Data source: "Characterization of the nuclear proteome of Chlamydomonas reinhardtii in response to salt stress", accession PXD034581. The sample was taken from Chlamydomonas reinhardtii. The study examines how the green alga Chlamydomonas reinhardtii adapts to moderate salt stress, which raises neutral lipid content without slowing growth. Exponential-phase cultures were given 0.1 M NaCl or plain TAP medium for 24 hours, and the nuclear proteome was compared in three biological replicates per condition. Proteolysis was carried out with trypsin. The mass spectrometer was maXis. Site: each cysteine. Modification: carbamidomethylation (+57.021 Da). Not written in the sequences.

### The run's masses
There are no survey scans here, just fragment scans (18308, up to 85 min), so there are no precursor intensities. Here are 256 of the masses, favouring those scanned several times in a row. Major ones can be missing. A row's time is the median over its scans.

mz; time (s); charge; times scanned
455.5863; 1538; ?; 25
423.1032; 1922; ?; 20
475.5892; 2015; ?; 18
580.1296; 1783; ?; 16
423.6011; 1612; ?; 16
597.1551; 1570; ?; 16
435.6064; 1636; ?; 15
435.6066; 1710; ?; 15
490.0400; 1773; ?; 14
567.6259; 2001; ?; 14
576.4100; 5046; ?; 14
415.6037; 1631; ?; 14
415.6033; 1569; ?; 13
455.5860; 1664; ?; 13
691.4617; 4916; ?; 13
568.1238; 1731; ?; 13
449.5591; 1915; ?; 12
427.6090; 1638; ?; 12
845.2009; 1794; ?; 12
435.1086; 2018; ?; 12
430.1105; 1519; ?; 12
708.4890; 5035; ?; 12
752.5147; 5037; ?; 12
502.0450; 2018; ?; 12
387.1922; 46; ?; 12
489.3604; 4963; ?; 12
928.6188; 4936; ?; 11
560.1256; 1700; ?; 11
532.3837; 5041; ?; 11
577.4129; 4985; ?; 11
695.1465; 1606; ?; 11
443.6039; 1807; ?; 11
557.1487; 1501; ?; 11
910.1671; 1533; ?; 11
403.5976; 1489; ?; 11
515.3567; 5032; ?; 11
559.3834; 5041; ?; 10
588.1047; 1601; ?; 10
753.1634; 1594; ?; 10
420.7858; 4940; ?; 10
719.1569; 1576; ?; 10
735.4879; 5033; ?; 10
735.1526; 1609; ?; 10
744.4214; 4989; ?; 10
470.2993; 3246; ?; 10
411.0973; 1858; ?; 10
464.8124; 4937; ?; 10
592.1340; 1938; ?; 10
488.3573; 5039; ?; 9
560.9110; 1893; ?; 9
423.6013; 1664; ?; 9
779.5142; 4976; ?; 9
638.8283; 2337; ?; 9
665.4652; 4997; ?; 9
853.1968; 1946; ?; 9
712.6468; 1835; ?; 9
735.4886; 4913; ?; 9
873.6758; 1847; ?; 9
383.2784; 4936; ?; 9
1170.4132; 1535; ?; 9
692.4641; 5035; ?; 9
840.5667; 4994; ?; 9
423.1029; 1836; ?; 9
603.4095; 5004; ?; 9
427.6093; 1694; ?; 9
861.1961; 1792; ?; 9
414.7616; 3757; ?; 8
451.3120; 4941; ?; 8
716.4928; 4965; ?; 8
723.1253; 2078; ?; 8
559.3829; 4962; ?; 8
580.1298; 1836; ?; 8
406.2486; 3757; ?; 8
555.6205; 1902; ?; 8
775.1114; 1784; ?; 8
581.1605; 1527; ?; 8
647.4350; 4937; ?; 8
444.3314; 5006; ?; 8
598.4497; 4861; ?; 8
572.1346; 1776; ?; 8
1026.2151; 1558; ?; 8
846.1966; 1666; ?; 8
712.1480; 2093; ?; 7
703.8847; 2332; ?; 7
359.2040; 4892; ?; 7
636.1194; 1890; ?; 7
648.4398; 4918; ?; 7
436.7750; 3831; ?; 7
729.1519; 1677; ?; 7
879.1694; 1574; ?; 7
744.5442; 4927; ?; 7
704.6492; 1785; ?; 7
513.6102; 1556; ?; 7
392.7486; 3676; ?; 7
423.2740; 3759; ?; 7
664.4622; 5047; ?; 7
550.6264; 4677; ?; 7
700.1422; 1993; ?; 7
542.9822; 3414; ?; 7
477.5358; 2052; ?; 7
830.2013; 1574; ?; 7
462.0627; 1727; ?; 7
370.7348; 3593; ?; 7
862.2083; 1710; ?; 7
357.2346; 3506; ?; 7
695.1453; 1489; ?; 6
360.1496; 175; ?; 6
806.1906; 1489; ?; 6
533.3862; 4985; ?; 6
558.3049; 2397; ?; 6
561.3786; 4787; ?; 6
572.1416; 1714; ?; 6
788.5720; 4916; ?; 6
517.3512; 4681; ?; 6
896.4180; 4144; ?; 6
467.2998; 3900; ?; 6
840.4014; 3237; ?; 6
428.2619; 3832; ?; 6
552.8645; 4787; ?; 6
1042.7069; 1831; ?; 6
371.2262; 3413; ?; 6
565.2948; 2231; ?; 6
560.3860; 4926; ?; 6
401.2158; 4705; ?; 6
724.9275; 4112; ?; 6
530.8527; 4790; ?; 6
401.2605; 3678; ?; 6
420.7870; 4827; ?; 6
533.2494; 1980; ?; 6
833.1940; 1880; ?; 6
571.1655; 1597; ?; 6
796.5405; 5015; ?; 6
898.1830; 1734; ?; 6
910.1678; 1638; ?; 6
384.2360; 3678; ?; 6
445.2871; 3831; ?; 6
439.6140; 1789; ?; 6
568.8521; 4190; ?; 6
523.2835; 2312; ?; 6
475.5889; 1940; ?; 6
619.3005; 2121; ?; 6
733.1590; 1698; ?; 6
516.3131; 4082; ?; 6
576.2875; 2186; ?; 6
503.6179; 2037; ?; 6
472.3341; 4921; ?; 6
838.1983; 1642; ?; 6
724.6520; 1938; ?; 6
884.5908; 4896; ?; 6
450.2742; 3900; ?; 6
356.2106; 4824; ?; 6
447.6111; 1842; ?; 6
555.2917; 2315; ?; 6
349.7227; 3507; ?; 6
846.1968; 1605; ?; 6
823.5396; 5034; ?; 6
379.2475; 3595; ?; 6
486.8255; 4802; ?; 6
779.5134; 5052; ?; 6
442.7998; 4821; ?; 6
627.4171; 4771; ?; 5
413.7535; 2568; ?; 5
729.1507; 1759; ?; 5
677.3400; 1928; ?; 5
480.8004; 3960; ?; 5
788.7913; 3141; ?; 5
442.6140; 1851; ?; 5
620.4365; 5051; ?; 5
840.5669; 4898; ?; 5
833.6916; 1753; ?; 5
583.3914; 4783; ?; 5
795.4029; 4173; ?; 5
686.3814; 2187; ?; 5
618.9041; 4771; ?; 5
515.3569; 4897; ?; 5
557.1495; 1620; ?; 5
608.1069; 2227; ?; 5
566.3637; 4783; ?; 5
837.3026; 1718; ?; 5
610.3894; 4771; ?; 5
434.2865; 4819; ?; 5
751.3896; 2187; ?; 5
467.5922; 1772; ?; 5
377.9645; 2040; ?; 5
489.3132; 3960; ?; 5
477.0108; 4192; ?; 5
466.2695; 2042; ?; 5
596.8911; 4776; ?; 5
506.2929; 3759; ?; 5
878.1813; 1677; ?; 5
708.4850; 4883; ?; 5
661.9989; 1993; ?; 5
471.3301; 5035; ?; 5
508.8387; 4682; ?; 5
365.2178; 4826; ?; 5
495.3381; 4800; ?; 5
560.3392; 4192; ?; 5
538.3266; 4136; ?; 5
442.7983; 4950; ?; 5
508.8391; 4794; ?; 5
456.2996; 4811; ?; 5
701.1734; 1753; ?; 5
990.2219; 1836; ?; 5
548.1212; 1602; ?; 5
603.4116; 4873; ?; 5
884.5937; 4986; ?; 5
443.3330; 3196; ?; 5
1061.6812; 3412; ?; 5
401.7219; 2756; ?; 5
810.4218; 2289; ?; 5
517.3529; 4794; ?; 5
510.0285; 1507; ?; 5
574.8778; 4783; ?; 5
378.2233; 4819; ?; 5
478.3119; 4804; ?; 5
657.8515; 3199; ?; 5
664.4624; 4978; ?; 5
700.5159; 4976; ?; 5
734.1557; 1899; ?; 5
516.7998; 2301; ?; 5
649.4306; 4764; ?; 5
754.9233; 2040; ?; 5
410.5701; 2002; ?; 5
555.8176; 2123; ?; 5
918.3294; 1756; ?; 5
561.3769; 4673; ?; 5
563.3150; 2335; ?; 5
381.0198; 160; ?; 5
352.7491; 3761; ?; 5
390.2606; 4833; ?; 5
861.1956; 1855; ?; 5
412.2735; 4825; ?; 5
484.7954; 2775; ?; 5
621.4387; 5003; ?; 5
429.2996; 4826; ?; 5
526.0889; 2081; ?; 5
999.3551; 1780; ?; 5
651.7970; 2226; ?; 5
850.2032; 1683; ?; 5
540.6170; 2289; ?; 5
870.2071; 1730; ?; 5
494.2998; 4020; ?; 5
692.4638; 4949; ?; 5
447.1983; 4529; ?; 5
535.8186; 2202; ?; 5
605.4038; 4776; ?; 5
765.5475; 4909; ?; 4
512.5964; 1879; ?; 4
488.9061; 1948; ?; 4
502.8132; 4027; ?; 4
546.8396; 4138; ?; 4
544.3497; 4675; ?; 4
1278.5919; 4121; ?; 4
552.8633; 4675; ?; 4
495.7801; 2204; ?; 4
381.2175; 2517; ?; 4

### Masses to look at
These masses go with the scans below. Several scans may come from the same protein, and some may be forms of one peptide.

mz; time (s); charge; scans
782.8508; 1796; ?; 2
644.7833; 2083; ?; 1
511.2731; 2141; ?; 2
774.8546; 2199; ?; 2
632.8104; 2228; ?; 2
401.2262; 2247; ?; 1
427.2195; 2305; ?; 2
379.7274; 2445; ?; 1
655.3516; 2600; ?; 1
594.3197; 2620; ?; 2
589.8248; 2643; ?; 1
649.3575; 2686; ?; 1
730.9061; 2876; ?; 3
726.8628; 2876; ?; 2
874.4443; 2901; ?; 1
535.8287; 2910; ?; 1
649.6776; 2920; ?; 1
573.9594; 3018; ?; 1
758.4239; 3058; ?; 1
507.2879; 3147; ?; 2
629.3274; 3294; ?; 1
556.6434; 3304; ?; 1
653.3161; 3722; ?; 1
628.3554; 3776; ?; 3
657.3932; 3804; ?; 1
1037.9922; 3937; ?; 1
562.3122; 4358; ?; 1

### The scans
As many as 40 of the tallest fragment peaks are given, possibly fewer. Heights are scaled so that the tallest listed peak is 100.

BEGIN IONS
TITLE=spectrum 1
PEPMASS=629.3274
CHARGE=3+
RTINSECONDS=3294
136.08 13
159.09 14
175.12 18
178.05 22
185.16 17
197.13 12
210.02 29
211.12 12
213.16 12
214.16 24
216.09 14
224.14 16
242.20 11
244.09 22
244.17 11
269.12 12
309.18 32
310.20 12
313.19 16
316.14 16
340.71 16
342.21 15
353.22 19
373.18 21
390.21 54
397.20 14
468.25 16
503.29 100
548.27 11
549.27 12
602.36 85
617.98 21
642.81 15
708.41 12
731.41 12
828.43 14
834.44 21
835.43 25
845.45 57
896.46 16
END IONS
Fragment assignments:
503.29 → y4
602.36 → y5
845.45 → y7
390.21 → y3
214.16 → a2
373.18 → y3-NH3
353.22 → b3-NH3
175.12 → y1
185.16 → VL-CO internal
224.14 → b2-H2O
642.81 → b10 2+
159.09 → imm W
828.43 → y7-NH3
708.41 → b6-H2O
731.41 → y6
213.16 → VL internal
Suggested sequence: QIKNLEWENEVLSQR
Assignment confidence: 90%

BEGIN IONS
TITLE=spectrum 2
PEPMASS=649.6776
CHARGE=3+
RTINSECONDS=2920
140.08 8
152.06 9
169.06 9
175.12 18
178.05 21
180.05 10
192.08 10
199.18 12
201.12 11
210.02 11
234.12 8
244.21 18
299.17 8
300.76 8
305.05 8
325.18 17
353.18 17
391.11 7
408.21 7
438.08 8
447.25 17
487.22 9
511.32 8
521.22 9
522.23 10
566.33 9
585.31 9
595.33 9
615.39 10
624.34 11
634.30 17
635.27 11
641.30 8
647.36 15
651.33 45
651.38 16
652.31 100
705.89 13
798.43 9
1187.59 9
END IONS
Fragment assignments:
353.18 → b3
325.18 → a3
447.25 → y4
647.36 → y6
566.33 → y10 2+
521.22 → b5-NH3
1187.59 → b10
Suggested sequence: (-17.03)-QQLANYDKDKLSLAQTK
Assignment confidence: 90%

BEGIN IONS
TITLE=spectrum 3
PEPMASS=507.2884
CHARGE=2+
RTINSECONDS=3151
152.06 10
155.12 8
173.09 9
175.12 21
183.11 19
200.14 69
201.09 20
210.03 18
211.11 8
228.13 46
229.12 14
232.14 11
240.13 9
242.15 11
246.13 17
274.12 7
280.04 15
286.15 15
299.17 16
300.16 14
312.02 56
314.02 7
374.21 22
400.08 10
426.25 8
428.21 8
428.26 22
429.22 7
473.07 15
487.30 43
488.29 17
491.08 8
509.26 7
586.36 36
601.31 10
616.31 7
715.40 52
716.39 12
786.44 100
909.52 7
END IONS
Fragment assignments:
786.44 → y8
200.14 → a2
715.40 → y7
228.13 → b2
487.30 → y5
586.36 → y6
374.21 → y4
175.12 → y1
201.09 → AE internal
299.17 → b3
286.15 → y3-NH3
229.12 → EV internal
232.14 → y2
173.09 → AE-CO internal
211.11 → b2-NH3
428.21 → b4
Suggested sequence: NLAEVIAAGR
Assignment confidence: 99%

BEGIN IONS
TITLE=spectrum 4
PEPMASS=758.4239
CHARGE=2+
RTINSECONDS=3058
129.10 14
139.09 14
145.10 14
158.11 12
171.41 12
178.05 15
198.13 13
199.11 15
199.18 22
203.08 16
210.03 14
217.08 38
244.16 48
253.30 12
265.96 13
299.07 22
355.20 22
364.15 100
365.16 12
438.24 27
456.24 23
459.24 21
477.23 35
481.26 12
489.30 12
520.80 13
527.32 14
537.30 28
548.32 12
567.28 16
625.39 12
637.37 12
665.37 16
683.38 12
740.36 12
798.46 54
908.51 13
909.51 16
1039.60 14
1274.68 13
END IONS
Fragment assignments:
364.15 → b3
798.46 → y7
244.16 → y2
217.08 → b2
477.23 → b4
456.24 → PEKT internal
909.51 → y8-NH3
129.10 → y1-H2O
1039.60 → y9
908.51 → y8-H2O
Suggested sequence: TDFLIQPEKTVPK
Assignment confidence: 90%

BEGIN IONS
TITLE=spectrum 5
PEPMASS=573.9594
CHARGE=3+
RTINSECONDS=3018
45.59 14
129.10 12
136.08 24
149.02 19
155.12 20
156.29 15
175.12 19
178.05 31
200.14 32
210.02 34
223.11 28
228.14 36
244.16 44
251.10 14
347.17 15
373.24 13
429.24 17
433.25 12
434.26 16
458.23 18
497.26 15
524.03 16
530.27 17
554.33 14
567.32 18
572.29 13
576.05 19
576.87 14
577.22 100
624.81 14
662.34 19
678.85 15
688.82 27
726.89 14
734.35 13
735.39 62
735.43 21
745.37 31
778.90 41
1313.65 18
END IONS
Fragment assignments:
735.39 → y14 2+
244.16 → y2
778.90 → y15 2+
223.11 → a2
136.08 → imm Y
429.24 → y5
530.27 → b9 2+
678.85 → y13 2+
251.10 → b2
726.89 → y14-NH3 2+
572.29 → b10-NH3 2+
129.10 → y1-H2O
Suggested sequence: YSIERLPEATMGGAPK
Assignment confidence: 90%

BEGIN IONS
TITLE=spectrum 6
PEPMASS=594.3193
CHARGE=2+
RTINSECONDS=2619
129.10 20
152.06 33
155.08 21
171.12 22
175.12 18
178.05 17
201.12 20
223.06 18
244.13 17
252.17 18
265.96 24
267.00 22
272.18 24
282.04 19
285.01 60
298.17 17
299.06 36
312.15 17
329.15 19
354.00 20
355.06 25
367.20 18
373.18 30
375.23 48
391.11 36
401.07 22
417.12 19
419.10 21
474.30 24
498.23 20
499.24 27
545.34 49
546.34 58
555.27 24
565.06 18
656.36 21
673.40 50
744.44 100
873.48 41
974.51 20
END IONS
Fragment assignments:
744.44 → y7
673.40 → y6
545.34 → y5
375.23 → y3
873.48 → y8
474.30 → y4
656.36 → y6-NH3
974.51 → y9
175.12 → y1
244.13 → AAT internal
Suggested sequence: AAATEAQAVLSR
Assignment confidence: 99%

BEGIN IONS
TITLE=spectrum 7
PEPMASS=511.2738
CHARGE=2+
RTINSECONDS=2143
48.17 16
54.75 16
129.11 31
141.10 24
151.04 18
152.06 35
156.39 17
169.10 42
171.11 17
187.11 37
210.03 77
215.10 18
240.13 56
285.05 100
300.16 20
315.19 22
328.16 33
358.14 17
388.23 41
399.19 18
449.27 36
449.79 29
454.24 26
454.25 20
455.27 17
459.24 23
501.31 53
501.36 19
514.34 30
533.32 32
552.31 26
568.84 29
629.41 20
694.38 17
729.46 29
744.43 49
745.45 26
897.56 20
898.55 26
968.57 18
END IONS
Fragment assignments:
501.31 → y4
744.43 → y6
388.23 → y3
629.41 → y5
454.25 → y7 2+
Suggested sequence: NYDKLNVR
Assignment confidence: 99%

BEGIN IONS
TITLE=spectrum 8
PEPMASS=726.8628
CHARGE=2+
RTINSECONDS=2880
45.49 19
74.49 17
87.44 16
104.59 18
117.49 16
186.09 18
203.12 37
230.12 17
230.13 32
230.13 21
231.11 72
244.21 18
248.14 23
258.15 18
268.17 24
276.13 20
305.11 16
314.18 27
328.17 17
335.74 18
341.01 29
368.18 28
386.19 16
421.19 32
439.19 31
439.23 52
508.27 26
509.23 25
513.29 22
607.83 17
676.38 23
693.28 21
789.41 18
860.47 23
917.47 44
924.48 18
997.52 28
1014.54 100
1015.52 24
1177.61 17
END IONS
Fragment assignments:
1014.54 → y12
439.23 → PGAGGV internal
917.47 → y11
421.19 → b3-H2O
439.19 → b3
997.52 → y12-NH3
860.47 → y10
248.14 → a2
276.13 → b2
789.41 → y9
1177.61 → y13
Suggested sequence: QFYPGAGGVAGVSSR
Assignment confidence: 90%

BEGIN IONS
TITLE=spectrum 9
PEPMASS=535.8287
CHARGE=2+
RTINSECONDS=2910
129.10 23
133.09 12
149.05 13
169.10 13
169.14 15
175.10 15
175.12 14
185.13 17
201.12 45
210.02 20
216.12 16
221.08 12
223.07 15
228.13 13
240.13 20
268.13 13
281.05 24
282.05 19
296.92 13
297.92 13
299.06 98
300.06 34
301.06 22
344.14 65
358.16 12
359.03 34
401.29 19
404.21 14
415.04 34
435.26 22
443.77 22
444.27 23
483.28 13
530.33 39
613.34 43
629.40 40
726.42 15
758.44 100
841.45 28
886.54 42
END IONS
Fragment assignments:
758.44 → y6
886.54 → y7
629.40 → y5
530.33 → y4
444.27 → y7 2+ isotope
435.26 → y7-NH3 2+
443.77 → y7 2+
401.29 → y3
185.13 → b2
175.12 → y1
358.16 → EVE internal
Suggested sequence: ALKEVELLR
Assignment confidence: 99%

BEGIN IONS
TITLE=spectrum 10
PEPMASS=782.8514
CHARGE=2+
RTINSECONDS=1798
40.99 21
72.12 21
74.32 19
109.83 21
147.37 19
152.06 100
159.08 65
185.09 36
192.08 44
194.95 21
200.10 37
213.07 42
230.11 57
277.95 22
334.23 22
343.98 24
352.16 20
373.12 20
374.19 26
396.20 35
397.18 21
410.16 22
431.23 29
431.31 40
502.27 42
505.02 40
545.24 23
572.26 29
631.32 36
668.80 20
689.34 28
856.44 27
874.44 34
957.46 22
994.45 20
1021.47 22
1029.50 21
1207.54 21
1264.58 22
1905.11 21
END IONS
Fragment assignments:
159.08 → b2
230.11 → b3
502.27 → y4
200.10 → AAG internal
631.32 → y5
874.44 → y8
431.23 → y3
856.44 → y8-H2O
1021.47 → y9
1264.58 → y12
397.18 → b6-H2O
1207.54 → y11
Suggested sequence: SAAAGGEM(+15.99)SVGEAQQR
Assignment confidence: 98%

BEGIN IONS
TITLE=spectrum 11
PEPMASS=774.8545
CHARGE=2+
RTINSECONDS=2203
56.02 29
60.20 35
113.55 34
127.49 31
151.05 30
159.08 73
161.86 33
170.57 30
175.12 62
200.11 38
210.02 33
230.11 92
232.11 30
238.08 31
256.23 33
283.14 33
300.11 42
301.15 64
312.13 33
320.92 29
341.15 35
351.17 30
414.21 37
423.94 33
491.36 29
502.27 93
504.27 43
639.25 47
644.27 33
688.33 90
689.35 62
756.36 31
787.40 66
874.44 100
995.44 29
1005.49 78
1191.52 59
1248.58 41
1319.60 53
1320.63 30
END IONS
Compared with scan 10, the neutral mass is about 15.99 Da lighter. The peaks in common include that scan's b2, b3, y4 and y8. Shifted by that mass: that scan's y9 to 1005.49, y11 to 1191.52, y12 to 1248.58.
Fragment assignments:
874.44 → y8
502.27 → y4
230.11 → b3
688.33 → y6
1005.49 → y9
159.08 → b2
787.40 → y7
301.15 → b4
175.12 → y1
1191.52 → y11
1319.60 → y13
1248.58 → y12
414.21 → y3-NH3
283.14 → b4-H2O
Suggested sequence: SAAAGGEMSVGEAQQR
Assignment confidence: 99%

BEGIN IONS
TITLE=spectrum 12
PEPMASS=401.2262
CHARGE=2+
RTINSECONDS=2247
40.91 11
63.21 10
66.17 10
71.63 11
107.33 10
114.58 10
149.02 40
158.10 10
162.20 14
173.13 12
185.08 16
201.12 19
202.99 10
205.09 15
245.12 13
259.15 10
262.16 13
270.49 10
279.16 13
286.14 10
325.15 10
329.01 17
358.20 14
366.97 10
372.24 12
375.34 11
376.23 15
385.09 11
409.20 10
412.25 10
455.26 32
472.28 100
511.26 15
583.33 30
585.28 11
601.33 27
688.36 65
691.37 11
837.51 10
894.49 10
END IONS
Fragment assignments:
472.28 → y4
688.36 → y6
455.26 → y4-NH3
583.33 → y5-H2O
601.33 → y5
201.12 → b2
173.13 → a2
158.10 → y1-NH3
409.20 → b4-H2O
Suggested sequence: LSEPLSR
Assignment confidence: 90%

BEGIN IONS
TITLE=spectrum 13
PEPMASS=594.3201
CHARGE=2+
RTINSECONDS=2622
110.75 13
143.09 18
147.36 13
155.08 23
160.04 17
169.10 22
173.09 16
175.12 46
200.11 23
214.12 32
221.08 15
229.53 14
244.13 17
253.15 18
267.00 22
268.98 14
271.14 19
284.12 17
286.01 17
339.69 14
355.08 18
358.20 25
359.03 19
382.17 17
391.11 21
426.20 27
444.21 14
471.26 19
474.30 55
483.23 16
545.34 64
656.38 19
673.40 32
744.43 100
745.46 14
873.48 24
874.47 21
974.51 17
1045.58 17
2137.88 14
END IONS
The same precursor as scan 6 and at about the same time. Recurring here: that scan's y4, y5, y6, y7, y8 and y9.
Fragment assignments:
744.43 → y7
545.34 → y5
474.30 → y4
214.12 → b3
673.40 → y6
426.20 → b5-H2O
358.20 → y3-NH3
873.48 → y8
155.08 → AT-H2O internal
271.14 → AQA internal
656.38 → y6-NH3
1045.58 → y10
244.13 → AAT internal
974.51 → y9
173.09 → AT internal
444.21 → b5
Suggested sequence: AAATEAQAVLSR
Assignment confidence: 99%

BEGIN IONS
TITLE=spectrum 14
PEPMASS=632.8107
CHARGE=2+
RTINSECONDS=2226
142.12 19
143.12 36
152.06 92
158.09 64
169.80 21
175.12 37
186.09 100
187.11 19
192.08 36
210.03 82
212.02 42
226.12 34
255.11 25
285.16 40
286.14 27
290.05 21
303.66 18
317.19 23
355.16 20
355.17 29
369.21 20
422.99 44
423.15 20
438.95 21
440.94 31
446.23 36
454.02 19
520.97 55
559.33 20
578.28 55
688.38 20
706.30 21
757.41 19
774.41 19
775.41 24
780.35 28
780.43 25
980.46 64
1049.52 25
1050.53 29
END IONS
Fragment assignments:
186.09 → b2
158.09 → a2
980.46 → y10
578.28 → y6
285.16 → b3
175.12 → y1
780.35 → y8
355.16 → b4-NH3
Suggested sequence: NAVSLSDTSASGR
Assignment confidence: 90%

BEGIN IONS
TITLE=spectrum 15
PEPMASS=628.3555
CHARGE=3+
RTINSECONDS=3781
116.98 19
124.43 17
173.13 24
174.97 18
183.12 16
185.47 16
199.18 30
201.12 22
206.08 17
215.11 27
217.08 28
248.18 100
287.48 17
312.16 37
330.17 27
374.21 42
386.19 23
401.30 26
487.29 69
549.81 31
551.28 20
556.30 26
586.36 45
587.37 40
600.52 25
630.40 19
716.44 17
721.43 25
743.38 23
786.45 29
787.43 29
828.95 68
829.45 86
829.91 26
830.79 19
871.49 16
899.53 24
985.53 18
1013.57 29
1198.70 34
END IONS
Relative to scan 3, this peptide measures about 869.48 Da heavier. The peaks in common include scan 3's y4, y5, y6 and y8.
Fragment assignments:
829.45 → y16 2+ isotope
487.29 → y5
828.95 → y16 2+
586.36 → y6
374.21 → y4
312.16 → ISE-H2O internal
1198.70 → y12
199.18 → a2
786.45 → y8
1013.57 → y10
215.11 → y2-NH3
330.17 → ISE internal
899.53 → y9
Suggested sequence: LISELEGKNLAEVIAAGR
Assignment confidence: 90%

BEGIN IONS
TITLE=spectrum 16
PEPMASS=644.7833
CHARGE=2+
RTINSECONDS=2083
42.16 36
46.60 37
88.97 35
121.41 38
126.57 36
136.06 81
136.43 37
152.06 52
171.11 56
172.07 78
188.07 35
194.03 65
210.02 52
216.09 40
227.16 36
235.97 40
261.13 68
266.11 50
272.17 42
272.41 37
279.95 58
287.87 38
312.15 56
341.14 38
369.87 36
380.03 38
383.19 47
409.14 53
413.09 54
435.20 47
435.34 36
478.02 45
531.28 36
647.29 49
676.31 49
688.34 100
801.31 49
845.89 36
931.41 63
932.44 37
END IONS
Fragment assignments:
688.34 → y6
172.07 → b2
931.41 → y9
435.20 → y3
Suggested sequence: NGGEGGEGPVMER
Assignment confidence: 90%

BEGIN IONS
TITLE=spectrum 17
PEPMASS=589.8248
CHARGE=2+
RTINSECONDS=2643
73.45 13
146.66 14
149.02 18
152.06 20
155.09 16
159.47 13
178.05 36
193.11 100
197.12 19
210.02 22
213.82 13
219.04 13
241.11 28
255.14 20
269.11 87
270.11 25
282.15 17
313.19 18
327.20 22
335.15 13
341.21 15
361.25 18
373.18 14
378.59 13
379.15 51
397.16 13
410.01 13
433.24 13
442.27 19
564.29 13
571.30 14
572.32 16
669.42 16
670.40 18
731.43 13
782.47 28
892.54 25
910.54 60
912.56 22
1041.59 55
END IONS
Fragment assignments:
269.11 → b2
910.54 → y8
1041.59 → y9
379.15 → b3-H2O
782.47 → y7
241.11 → a2
327.20 → VQV internal
255.14 → y2-NH3
669.42 → y6
397.16 → b3
Suggested sequence: HMQLVQVAPR
Assignment confidence: 90%

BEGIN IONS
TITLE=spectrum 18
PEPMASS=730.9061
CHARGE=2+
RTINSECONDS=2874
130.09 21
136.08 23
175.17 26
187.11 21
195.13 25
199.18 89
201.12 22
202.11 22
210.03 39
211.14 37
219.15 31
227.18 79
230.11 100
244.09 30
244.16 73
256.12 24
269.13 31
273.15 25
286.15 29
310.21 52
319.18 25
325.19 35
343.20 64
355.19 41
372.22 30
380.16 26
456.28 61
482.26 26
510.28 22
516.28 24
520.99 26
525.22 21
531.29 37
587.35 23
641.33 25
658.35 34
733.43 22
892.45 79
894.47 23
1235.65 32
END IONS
Fragment assignments:
230.11 → TQ internal
199.18 → a2
892.45 → y8
227.18 → b2
244.16 → y2
343.20 → ITQ internal
456.28 → b4
310.21 → b3-H2O
355.19 → y3-NH3
325.19 → ITQ-H2O internal
658.35 → y6
372.22 → y3
641.33 → y6-NH3
136.08 → imm Y
130.09 → y1-NH3
Suggested sequence: IITQLYAQGTQPK
Assignment confidence: 99%

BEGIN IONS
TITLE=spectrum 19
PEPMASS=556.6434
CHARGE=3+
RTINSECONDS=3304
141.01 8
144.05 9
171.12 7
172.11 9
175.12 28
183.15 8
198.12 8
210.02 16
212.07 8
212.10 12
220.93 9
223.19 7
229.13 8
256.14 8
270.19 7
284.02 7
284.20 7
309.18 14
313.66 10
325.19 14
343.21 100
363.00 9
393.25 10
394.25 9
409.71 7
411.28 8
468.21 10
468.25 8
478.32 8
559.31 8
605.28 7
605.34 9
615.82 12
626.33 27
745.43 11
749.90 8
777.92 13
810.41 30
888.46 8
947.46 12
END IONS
Fragment assignments:
343.21 → y3
810.41 → y8
175.12 → y1
626.33 → y6
325.19 → b4
777.92 → y16 2+
947.46 → y9
615.82 → y12 2+
313.66 → y6 2+
172.11 → y3 2+
229.13 → y2-NH3
284.20 → LLG internal
Suggested sequence: LGGPLLGLHPSPADPAR
Assignment confidence: 99%

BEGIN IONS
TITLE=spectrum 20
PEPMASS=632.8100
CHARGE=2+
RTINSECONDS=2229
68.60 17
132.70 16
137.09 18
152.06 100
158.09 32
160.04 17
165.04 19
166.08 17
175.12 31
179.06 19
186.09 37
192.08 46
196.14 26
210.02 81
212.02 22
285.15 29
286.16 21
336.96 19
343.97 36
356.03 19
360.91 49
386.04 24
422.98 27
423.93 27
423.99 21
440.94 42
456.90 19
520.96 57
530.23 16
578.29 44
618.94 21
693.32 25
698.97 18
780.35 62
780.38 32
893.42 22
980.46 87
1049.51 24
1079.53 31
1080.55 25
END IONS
Same precursor as scan 14 and at about the same time. The peaks in common include scan 14's b2, b3, y1, y6, y8 and y10.
Fragment assignments:
980.46 → y10
780.35 → y8
578.29 → y6
186.09 → b2
158.09 → a2
175.12 → y1
1079.53 → y11
285.15 → b3
693.32 → y7
893.42 → y9
Suggested sequence: NAVSLSDTSASGR
Assignment confidence: 99%

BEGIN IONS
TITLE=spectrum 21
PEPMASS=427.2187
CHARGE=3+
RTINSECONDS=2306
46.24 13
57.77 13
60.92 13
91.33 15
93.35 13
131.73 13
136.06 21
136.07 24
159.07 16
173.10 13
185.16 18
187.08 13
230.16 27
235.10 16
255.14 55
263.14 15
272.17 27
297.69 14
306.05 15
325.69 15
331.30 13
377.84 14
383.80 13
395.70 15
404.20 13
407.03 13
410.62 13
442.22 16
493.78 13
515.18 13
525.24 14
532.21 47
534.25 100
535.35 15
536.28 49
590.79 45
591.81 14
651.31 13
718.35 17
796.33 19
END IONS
Fragment assignments:
534.25 → y8 2+
255.14 → y2-NH3
536.28 → y4
532.21 → MERD internal
590.79 → y9 2+
272.17 → y2
136.07 → imm Y
185.16 → a2
395.70 → y6-NH3 2+
525.24 → y8-H2O 2+
651.31 → y5
Suggested sequence: VIMERDTYPR
Assignment confidence: 98%

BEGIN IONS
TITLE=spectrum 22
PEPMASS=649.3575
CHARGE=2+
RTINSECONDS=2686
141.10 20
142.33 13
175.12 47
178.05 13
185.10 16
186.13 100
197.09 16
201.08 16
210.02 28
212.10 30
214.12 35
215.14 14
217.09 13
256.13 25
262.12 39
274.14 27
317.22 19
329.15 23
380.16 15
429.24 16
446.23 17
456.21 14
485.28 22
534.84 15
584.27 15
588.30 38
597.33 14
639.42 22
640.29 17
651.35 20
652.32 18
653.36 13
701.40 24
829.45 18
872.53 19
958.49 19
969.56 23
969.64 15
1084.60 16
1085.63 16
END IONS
Fragment assignments:
186.13 → a2
214.12 → b2
329.15 → b3
969.56 → y9
485.28 → y9 2+
317.22 → y3
872.53 → y8
1084.60 → y10
197.09 → b2-NH3
653.36 → PNAELK internal
Suggested sequence: NVDPNAELKGLK
Assignment confidence: 90%

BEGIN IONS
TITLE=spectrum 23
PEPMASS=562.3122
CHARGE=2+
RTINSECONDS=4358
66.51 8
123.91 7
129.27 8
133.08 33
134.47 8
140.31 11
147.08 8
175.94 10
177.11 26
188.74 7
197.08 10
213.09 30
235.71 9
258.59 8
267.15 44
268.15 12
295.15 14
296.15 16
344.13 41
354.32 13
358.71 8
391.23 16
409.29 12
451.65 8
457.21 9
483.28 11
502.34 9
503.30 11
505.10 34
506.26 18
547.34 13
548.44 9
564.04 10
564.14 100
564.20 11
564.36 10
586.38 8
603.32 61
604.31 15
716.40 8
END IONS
Fragment assignments:
603.32 → y5
267.15 → a2
344.13 → PDM internal
506.26 → y4
391.23 → y3
295.15 → b2
503.30 → b4-H2O
358.71 → y6 2+
716.40 → y6
Suggested sequence: FFIIPDMLK
Assignment confidence: 99%

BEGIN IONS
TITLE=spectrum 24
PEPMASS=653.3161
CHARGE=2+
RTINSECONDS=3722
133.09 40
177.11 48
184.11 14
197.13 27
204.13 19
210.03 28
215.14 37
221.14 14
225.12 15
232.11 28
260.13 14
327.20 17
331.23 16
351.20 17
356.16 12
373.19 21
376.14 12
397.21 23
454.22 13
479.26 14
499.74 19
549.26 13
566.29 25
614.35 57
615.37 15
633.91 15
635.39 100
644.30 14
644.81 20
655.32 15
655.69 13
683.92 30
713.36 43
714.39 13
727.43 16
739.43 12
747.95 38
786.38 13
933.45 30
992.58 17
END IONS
Fragment assignments:
713.36 → y6
933.45 → y8
232.11 → a2
566.29 → y5
373.19 → b3
644.81 → precursor-NH3 2+
204.13 → y2
351.20 → y3
644.30 → precursor-H2O 2+
479.26 → y4
549.26 → y5-NH3
Suggested sequence: QMLGYFSQFGK
Assignment confidence: 99%

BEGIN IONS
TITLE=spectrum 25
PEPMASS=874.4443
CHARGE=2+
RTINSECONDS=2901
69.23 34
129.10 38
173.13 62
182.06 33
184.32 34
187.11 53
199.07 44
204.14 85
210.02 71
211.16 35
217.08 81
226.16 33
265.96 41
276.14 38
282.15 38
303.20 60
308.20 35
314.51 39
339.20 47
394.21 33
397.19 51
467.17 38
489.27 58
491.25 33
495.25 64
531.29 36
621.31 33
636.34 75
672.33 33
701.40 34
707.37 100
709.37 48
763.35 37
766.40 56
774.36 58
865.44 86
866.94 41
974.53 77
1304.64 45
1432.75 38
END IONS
Fragment assignments:
707.37 → y7
865.44 → precursor-H2O 2+
204.14 → y2
217.08 → b2
974.53 → y10
636.34 → y6
303.20 → y3
489.27 → y5
774.36 → b7
766.40 → y15 2+
187.11 → y2-NH3
1304.64 → y13
199.07 → b2-H2O
129.10 → y1-H2O
276.14 → AFG internal
1432.75 → y14
531.29 → b5
621.31 → b12-H2O 2+
Suggested sequence: ESVKSENPGIAFGEVGK
Assignment confidence: 99%

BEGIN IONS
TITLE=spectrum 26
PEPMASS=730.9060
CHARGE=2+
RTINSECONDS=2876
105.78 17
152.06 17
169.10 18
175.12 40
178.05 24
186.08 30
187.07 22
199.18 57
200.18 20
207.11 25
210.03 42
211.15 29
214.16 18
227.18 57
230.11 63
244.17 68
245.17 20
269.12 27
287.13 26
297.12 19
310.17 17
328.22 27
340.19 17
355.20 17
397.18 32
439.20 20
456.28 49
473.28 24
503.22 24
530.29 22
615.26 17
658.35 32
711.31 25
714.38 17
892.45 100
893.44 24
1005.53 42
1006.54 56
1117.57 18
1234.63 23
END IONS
Same precursor as scan 18 and at about the same time. Shared peaks include scan 18's b2, b4, y2, y6 and y8.
Fragment assignments:
892.45 → y8
244.17 → y2
230.11 → TQ internal
199.18 → a2
227.18 → b2
456.28 → b4
1005.53 → y9
658.35 → y6
186.08 → QG internal
269.12 → QGT-H2O internal
328.22 → b3
287.13 → QGT internal
1234.63 → y11
530.29 → y5
355.20 → y3-NH3
Suggested sequence: IITQLYAQGTQPK
Assignment confidence: 99%

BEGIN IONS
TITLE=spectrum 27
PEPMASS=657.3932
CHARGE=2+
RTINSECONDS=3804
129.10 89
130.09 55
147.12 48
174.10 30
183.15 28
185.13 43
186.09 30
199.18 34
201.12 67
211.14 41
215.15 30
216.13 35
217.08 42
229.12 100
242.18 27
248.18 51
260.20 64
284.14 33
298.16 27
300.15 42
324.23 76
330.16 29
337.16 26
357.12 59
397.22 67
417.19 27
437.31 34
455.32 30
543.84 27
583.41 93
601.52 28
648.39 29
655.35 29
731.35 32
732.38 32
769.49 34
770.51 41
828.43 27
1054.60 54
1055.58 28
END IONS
Fragment assignments:
229.12 → b2
583.41 → y5
129.10 → y1-H2O
324.23 → PLL internal
397.22 → WPL internal
201.12 → a2
260.20 → y2
130.09 → y1-NH3
1054.60 → b9
147.12 → y1
437.31 → PLLL internal
769.49 → y6
648.39 → precursor-H2O 2+
330.16 → b3
242.18 → y2-H2O
828.43 → b7
417.19 → b4
Suggested sequence: LDTSKWPLLLK
Assignment confidence: 99%

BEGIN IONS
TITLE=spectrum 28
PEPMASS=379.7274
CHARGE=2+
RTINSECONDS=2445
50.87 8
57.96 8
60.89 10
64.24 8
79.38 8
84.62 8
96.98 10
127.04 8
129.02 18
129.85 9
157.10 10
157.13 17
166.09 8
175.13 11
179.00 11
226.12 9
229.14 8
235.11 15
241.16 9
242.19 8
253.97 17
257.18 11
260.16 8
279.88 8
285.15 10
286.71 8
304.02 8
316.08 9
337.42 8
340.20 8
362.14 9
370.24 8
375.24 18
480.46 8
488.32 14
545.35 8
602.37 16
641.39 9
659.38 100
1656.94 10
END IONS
Fragment assignments:
659.38 → y7
375.24 → y3
602.37 → y6
488.32 → y4
157.10 → b2
Suggested sequence: VGGGILSR
Assignment confidence: 90%

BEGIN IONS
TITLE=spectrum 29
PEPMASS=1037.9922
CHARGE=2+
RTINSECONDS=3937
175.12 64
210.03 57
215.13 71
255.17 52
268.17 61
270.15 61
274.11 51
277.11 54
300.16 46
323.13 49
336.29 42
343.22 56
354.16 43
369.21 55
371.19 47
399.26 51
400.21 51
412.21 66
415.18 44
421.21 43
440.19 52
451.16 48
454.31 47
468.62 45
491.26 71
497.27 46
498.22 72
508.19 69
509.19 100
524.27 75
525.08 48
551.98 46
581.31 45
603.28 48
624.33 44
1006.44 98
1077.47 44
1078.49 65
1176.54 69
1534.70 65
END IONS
Fragment assignments:
1006.44 → y8
524.27 → b5-H2O
215.13 → a2
491.26 → y4
1176.54 → y10
175.12 → y1
603.28 → y5-NH3
1077.47 → y9
415.18 → DEVA internal
354.16 → b3-H2O
Suggested sequence: ELEGILDEVAQEEETSQR
Assignment confidence: 90%

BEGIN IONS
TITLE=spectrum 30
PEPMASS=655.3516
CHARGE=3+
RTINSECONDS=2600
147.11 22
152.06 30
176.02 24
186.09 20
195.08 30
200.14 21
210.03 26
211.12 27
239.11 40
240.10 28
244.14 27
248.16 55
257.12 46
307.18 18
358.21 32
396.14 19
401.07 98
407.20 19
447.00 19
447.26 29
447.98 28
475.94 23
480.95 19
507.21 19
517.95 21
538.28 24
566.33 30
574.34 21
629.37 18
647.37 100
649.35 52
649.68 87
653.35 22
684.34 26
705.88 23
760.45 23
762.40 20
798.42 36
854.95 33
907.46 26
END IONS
Compared with scan 2, this peptide measures about 17.02 Da heavier. The peaks in common include that scan's y4, y6 and y10 2+.
Fragment assignments:
647.37 → y6
649.68 → precursor-NH3 3+
248.16 → y2
649.35 → precursor-H2O 3+
257.12 → b2
239.11 → b2-H2O
358.21 → y3-H2O
566.33 → y10 2+
447.26 → y4
240.10 → b2-NH3
760.45 → y7
147.11 → y1
762.40 → y13 2+
Suggested sequence: QQLANYDKDKLSLAQTK
Assignment confidence: 90%

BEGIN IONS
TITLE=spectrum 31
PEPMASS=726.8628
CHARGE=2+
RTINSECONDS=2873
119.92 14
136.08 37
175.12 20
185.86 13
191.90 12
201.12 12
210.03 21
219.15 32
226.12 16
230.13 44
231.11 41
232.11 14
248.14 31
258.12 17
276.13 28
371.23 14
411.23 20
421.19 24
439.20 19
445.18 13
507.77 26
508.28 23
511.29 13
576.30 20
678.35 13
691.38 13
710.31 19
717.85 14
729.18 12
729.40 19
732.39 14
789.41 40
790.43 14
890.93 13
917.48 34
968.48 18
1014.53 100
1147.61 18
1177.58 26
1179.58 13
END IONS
The same precursor as scan 8 and at about the same time. The peaks in common include scan 8's b2, b3, y9, y11, y12 and y13.
Fragment assignments:
1014.53 → y12
789.41 → y9
136.08 → imm Y
917.48 → y11
248.14 → a2
276.13 → b2
507.77 → y12 2+
1177.58 → y13
175.12 → y1
576.30 → y6
439.20 → b3
258.12 → b2-H2O
732.39 → y8
717.85 → precursor-H2O 2+
Suggested sequence: QFYPGAGGVAGVSSR
Assignment confidence: 99%

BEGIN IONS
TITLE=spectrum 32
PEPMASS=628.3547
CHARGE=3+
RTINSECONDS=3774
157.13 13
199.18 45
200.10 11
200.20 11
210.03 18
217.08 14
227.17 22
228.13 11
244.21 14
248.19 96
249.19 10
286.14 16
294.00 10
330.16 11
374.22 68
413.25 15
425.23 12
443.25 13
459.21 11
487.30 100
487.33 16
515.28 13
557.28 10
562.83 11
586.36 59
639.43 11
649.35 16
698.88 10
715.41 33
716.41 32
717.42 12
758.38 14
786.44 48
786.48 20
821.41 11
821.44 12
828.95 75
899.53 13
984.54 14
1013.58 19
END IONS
The same precursor as scan 15 and at about the same time. Recurring here: that scan's y4, y5, y6, y8, y9, y10 and y16 2+.
Fragment assignments:
487.30 → y5
828.95 → y16 2+
374.22 → y4
586.36 → y6
786.44 → y8
199.18 → a2
715.41 → y7
227.17 → b2
1013.58 → y10
649.35 → b12 2+
413.25 → GKNL internal
217.08 → SE internal
984.54 → b9
443.25 → b4
899.53 → y9
200.10 → AAG internal
228.13 → NL internal
562.83 → y11-NH3 2+
698.88 → b13 2+
Suggested sequence: LISELEGKNLAEVIAAGR
Assignment confidence: 99%

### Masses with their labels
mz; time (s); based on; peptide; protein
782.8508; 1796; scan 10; SAAAGGEM(+15.99)SVGEAQQR; Uncharacterized protein (A0A2K3DX78)
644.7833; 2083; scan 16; NGGEGGEGPVMER; Hyaluronan/mRNA-binding protein domain-containing protein (A8J087)
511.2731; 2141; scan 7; NYDKLNVR; Uncharacterized protein (A0A2K3DX78)
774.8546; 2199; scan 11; SAAAGGEMSVGEAQQR; Uncharacterized protein (A0A2K3DX78)
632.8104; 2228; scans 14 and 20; NAVSLSDTSASGR; WD repeat-containing protein 75 second beta-propeller domain-containing protein (A0A2K3DTS3)
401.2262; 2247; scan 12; LSEPLSR; DRC4
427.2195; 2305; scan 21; VIMERDTYPR; Uncharacterized protein (A0A2K3DX78)
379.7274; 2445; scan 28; VGGGILSR; WD repeat-containing protein 75 second beta-propeller domain-containing protein (A0A2K3DTS3)
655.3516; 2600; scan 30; QQLANYDKDKLSLAQTK; DRC4
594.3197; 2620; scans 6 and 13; AAATEAQAVLSR; Uncharacterized protein (A0A2K3DNA3)
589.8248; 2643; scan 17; HMQLVQVAPR; WD repeat-containing protein 75 second beta-propeller domain-containing protein (A0A2K3DTS3)
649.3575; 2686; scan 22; NVDPNAELKGLK; Hyaluronan/mRNA-binding protein domain-containing protein (A8J087)
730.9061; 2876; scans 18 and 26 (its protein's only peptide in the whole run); IITQLYAQGTQPK; Uncharacterized protein (A0A2K3DIC6) (rests on one peptide)
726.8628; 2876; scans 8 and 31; QFYPGAGGVAGVSSR; Uncharacterized protein (A0A2K3DNA3)
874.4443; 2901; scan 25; ESVKSENPGIAFGEVGK; Uncharacterized protein (A8HXE1)
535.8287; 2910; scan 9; ALKEVELLR; DRC4
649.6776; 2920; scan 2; (-17.03)-QQLANYDKDKLSLAQTK; DRC4
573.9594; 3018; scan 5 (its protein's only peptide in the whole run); YSIERLPEATMGGAPK; PIN domain-containing protein (A0A2K3CV57) (rests on one peptide)
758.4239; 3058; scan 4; TDFLIQPEKTVPK; Uncharacterized protein (A0A2K3DX78)
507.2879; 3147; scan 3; NLAEVIAAGR; Uncharacterized protein (A8J0R4)
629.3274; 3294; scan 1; QIKNLEWENEVLSQR; DRC4
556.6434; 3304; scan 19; LGGPLLGLHPSPADPAR; WD repeat-containing protein 75 second beta-propeller domain-containing protein (A0A2K3DTS3)
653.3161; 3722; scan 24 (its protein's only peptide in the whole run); QMLGYFSQFGK; Uncharacterized protein (A8J450) (rests on one peptide)
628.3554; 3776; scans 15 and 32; LISELEGKNLAEVIAAGR; Uncharacterized protein (A8J0R4)
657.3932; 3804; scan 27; LDTSKWPLLLK; Uncharacterized protein (A0A2K3DX78)
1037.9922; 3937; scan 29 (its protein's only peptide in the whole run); ELEGILDEVAQEEETSQR; Uncharacterized protein (A0A2K3E7U8) (rests on one peptide)
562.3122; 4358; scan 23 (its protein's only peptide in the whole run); FFIIPDMLK; Small nuclear ribonucleoprotein Sm D3 (A8I0E2) (rests on one peptide)

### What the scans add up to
- Scans 1, 2, 9, 12 and 30: 4 peptides of Dynein regulatory complex subunit 4 (DRC4, Q7XJ96). These scans cover residues 278-310 and 319-333 of its 471 residues.
- Scans 3, 15 and 32: 2 peptides of Uncharacterized protein (CHLRE_02g143050v5, A8J0R4). These scans cover residues 42-59 of its 109 residues.
- Scans 4, 7, 10, 11, 21 and 27: 5 peptides of Uncharacterized protein (CHLRE_03g172950v5, A0A2K3DX78). These scans cover residues 18-65 and 372-381 of its 525 residues.
- Scans 6, 8, 13 and 31: 2 peptides of Uncharacterized protein (CHLRE_06g270600v5, A0A2K3DNA3). These scans cover residues 472-486 and 510-521 of its 1281 residues.
- Scans 14, 17, 19, 20 and 28: 4 peptides of WD repeat-containing protein 75 second beta-propeller domain-containing protein (CHLRE_04g215350v5, A0A2K3DTS3). These scans cover residues 2-9, 276-292 and 378-400 of its 909 residues.
- Scans 16 and 22: 2 peptides of Hyaluronan/mRNA-binding protein domain-containing protein (CHLRE_09g393358v5, A8J087). These scans cover residues 86-98 and 221-232 of its 361 residues.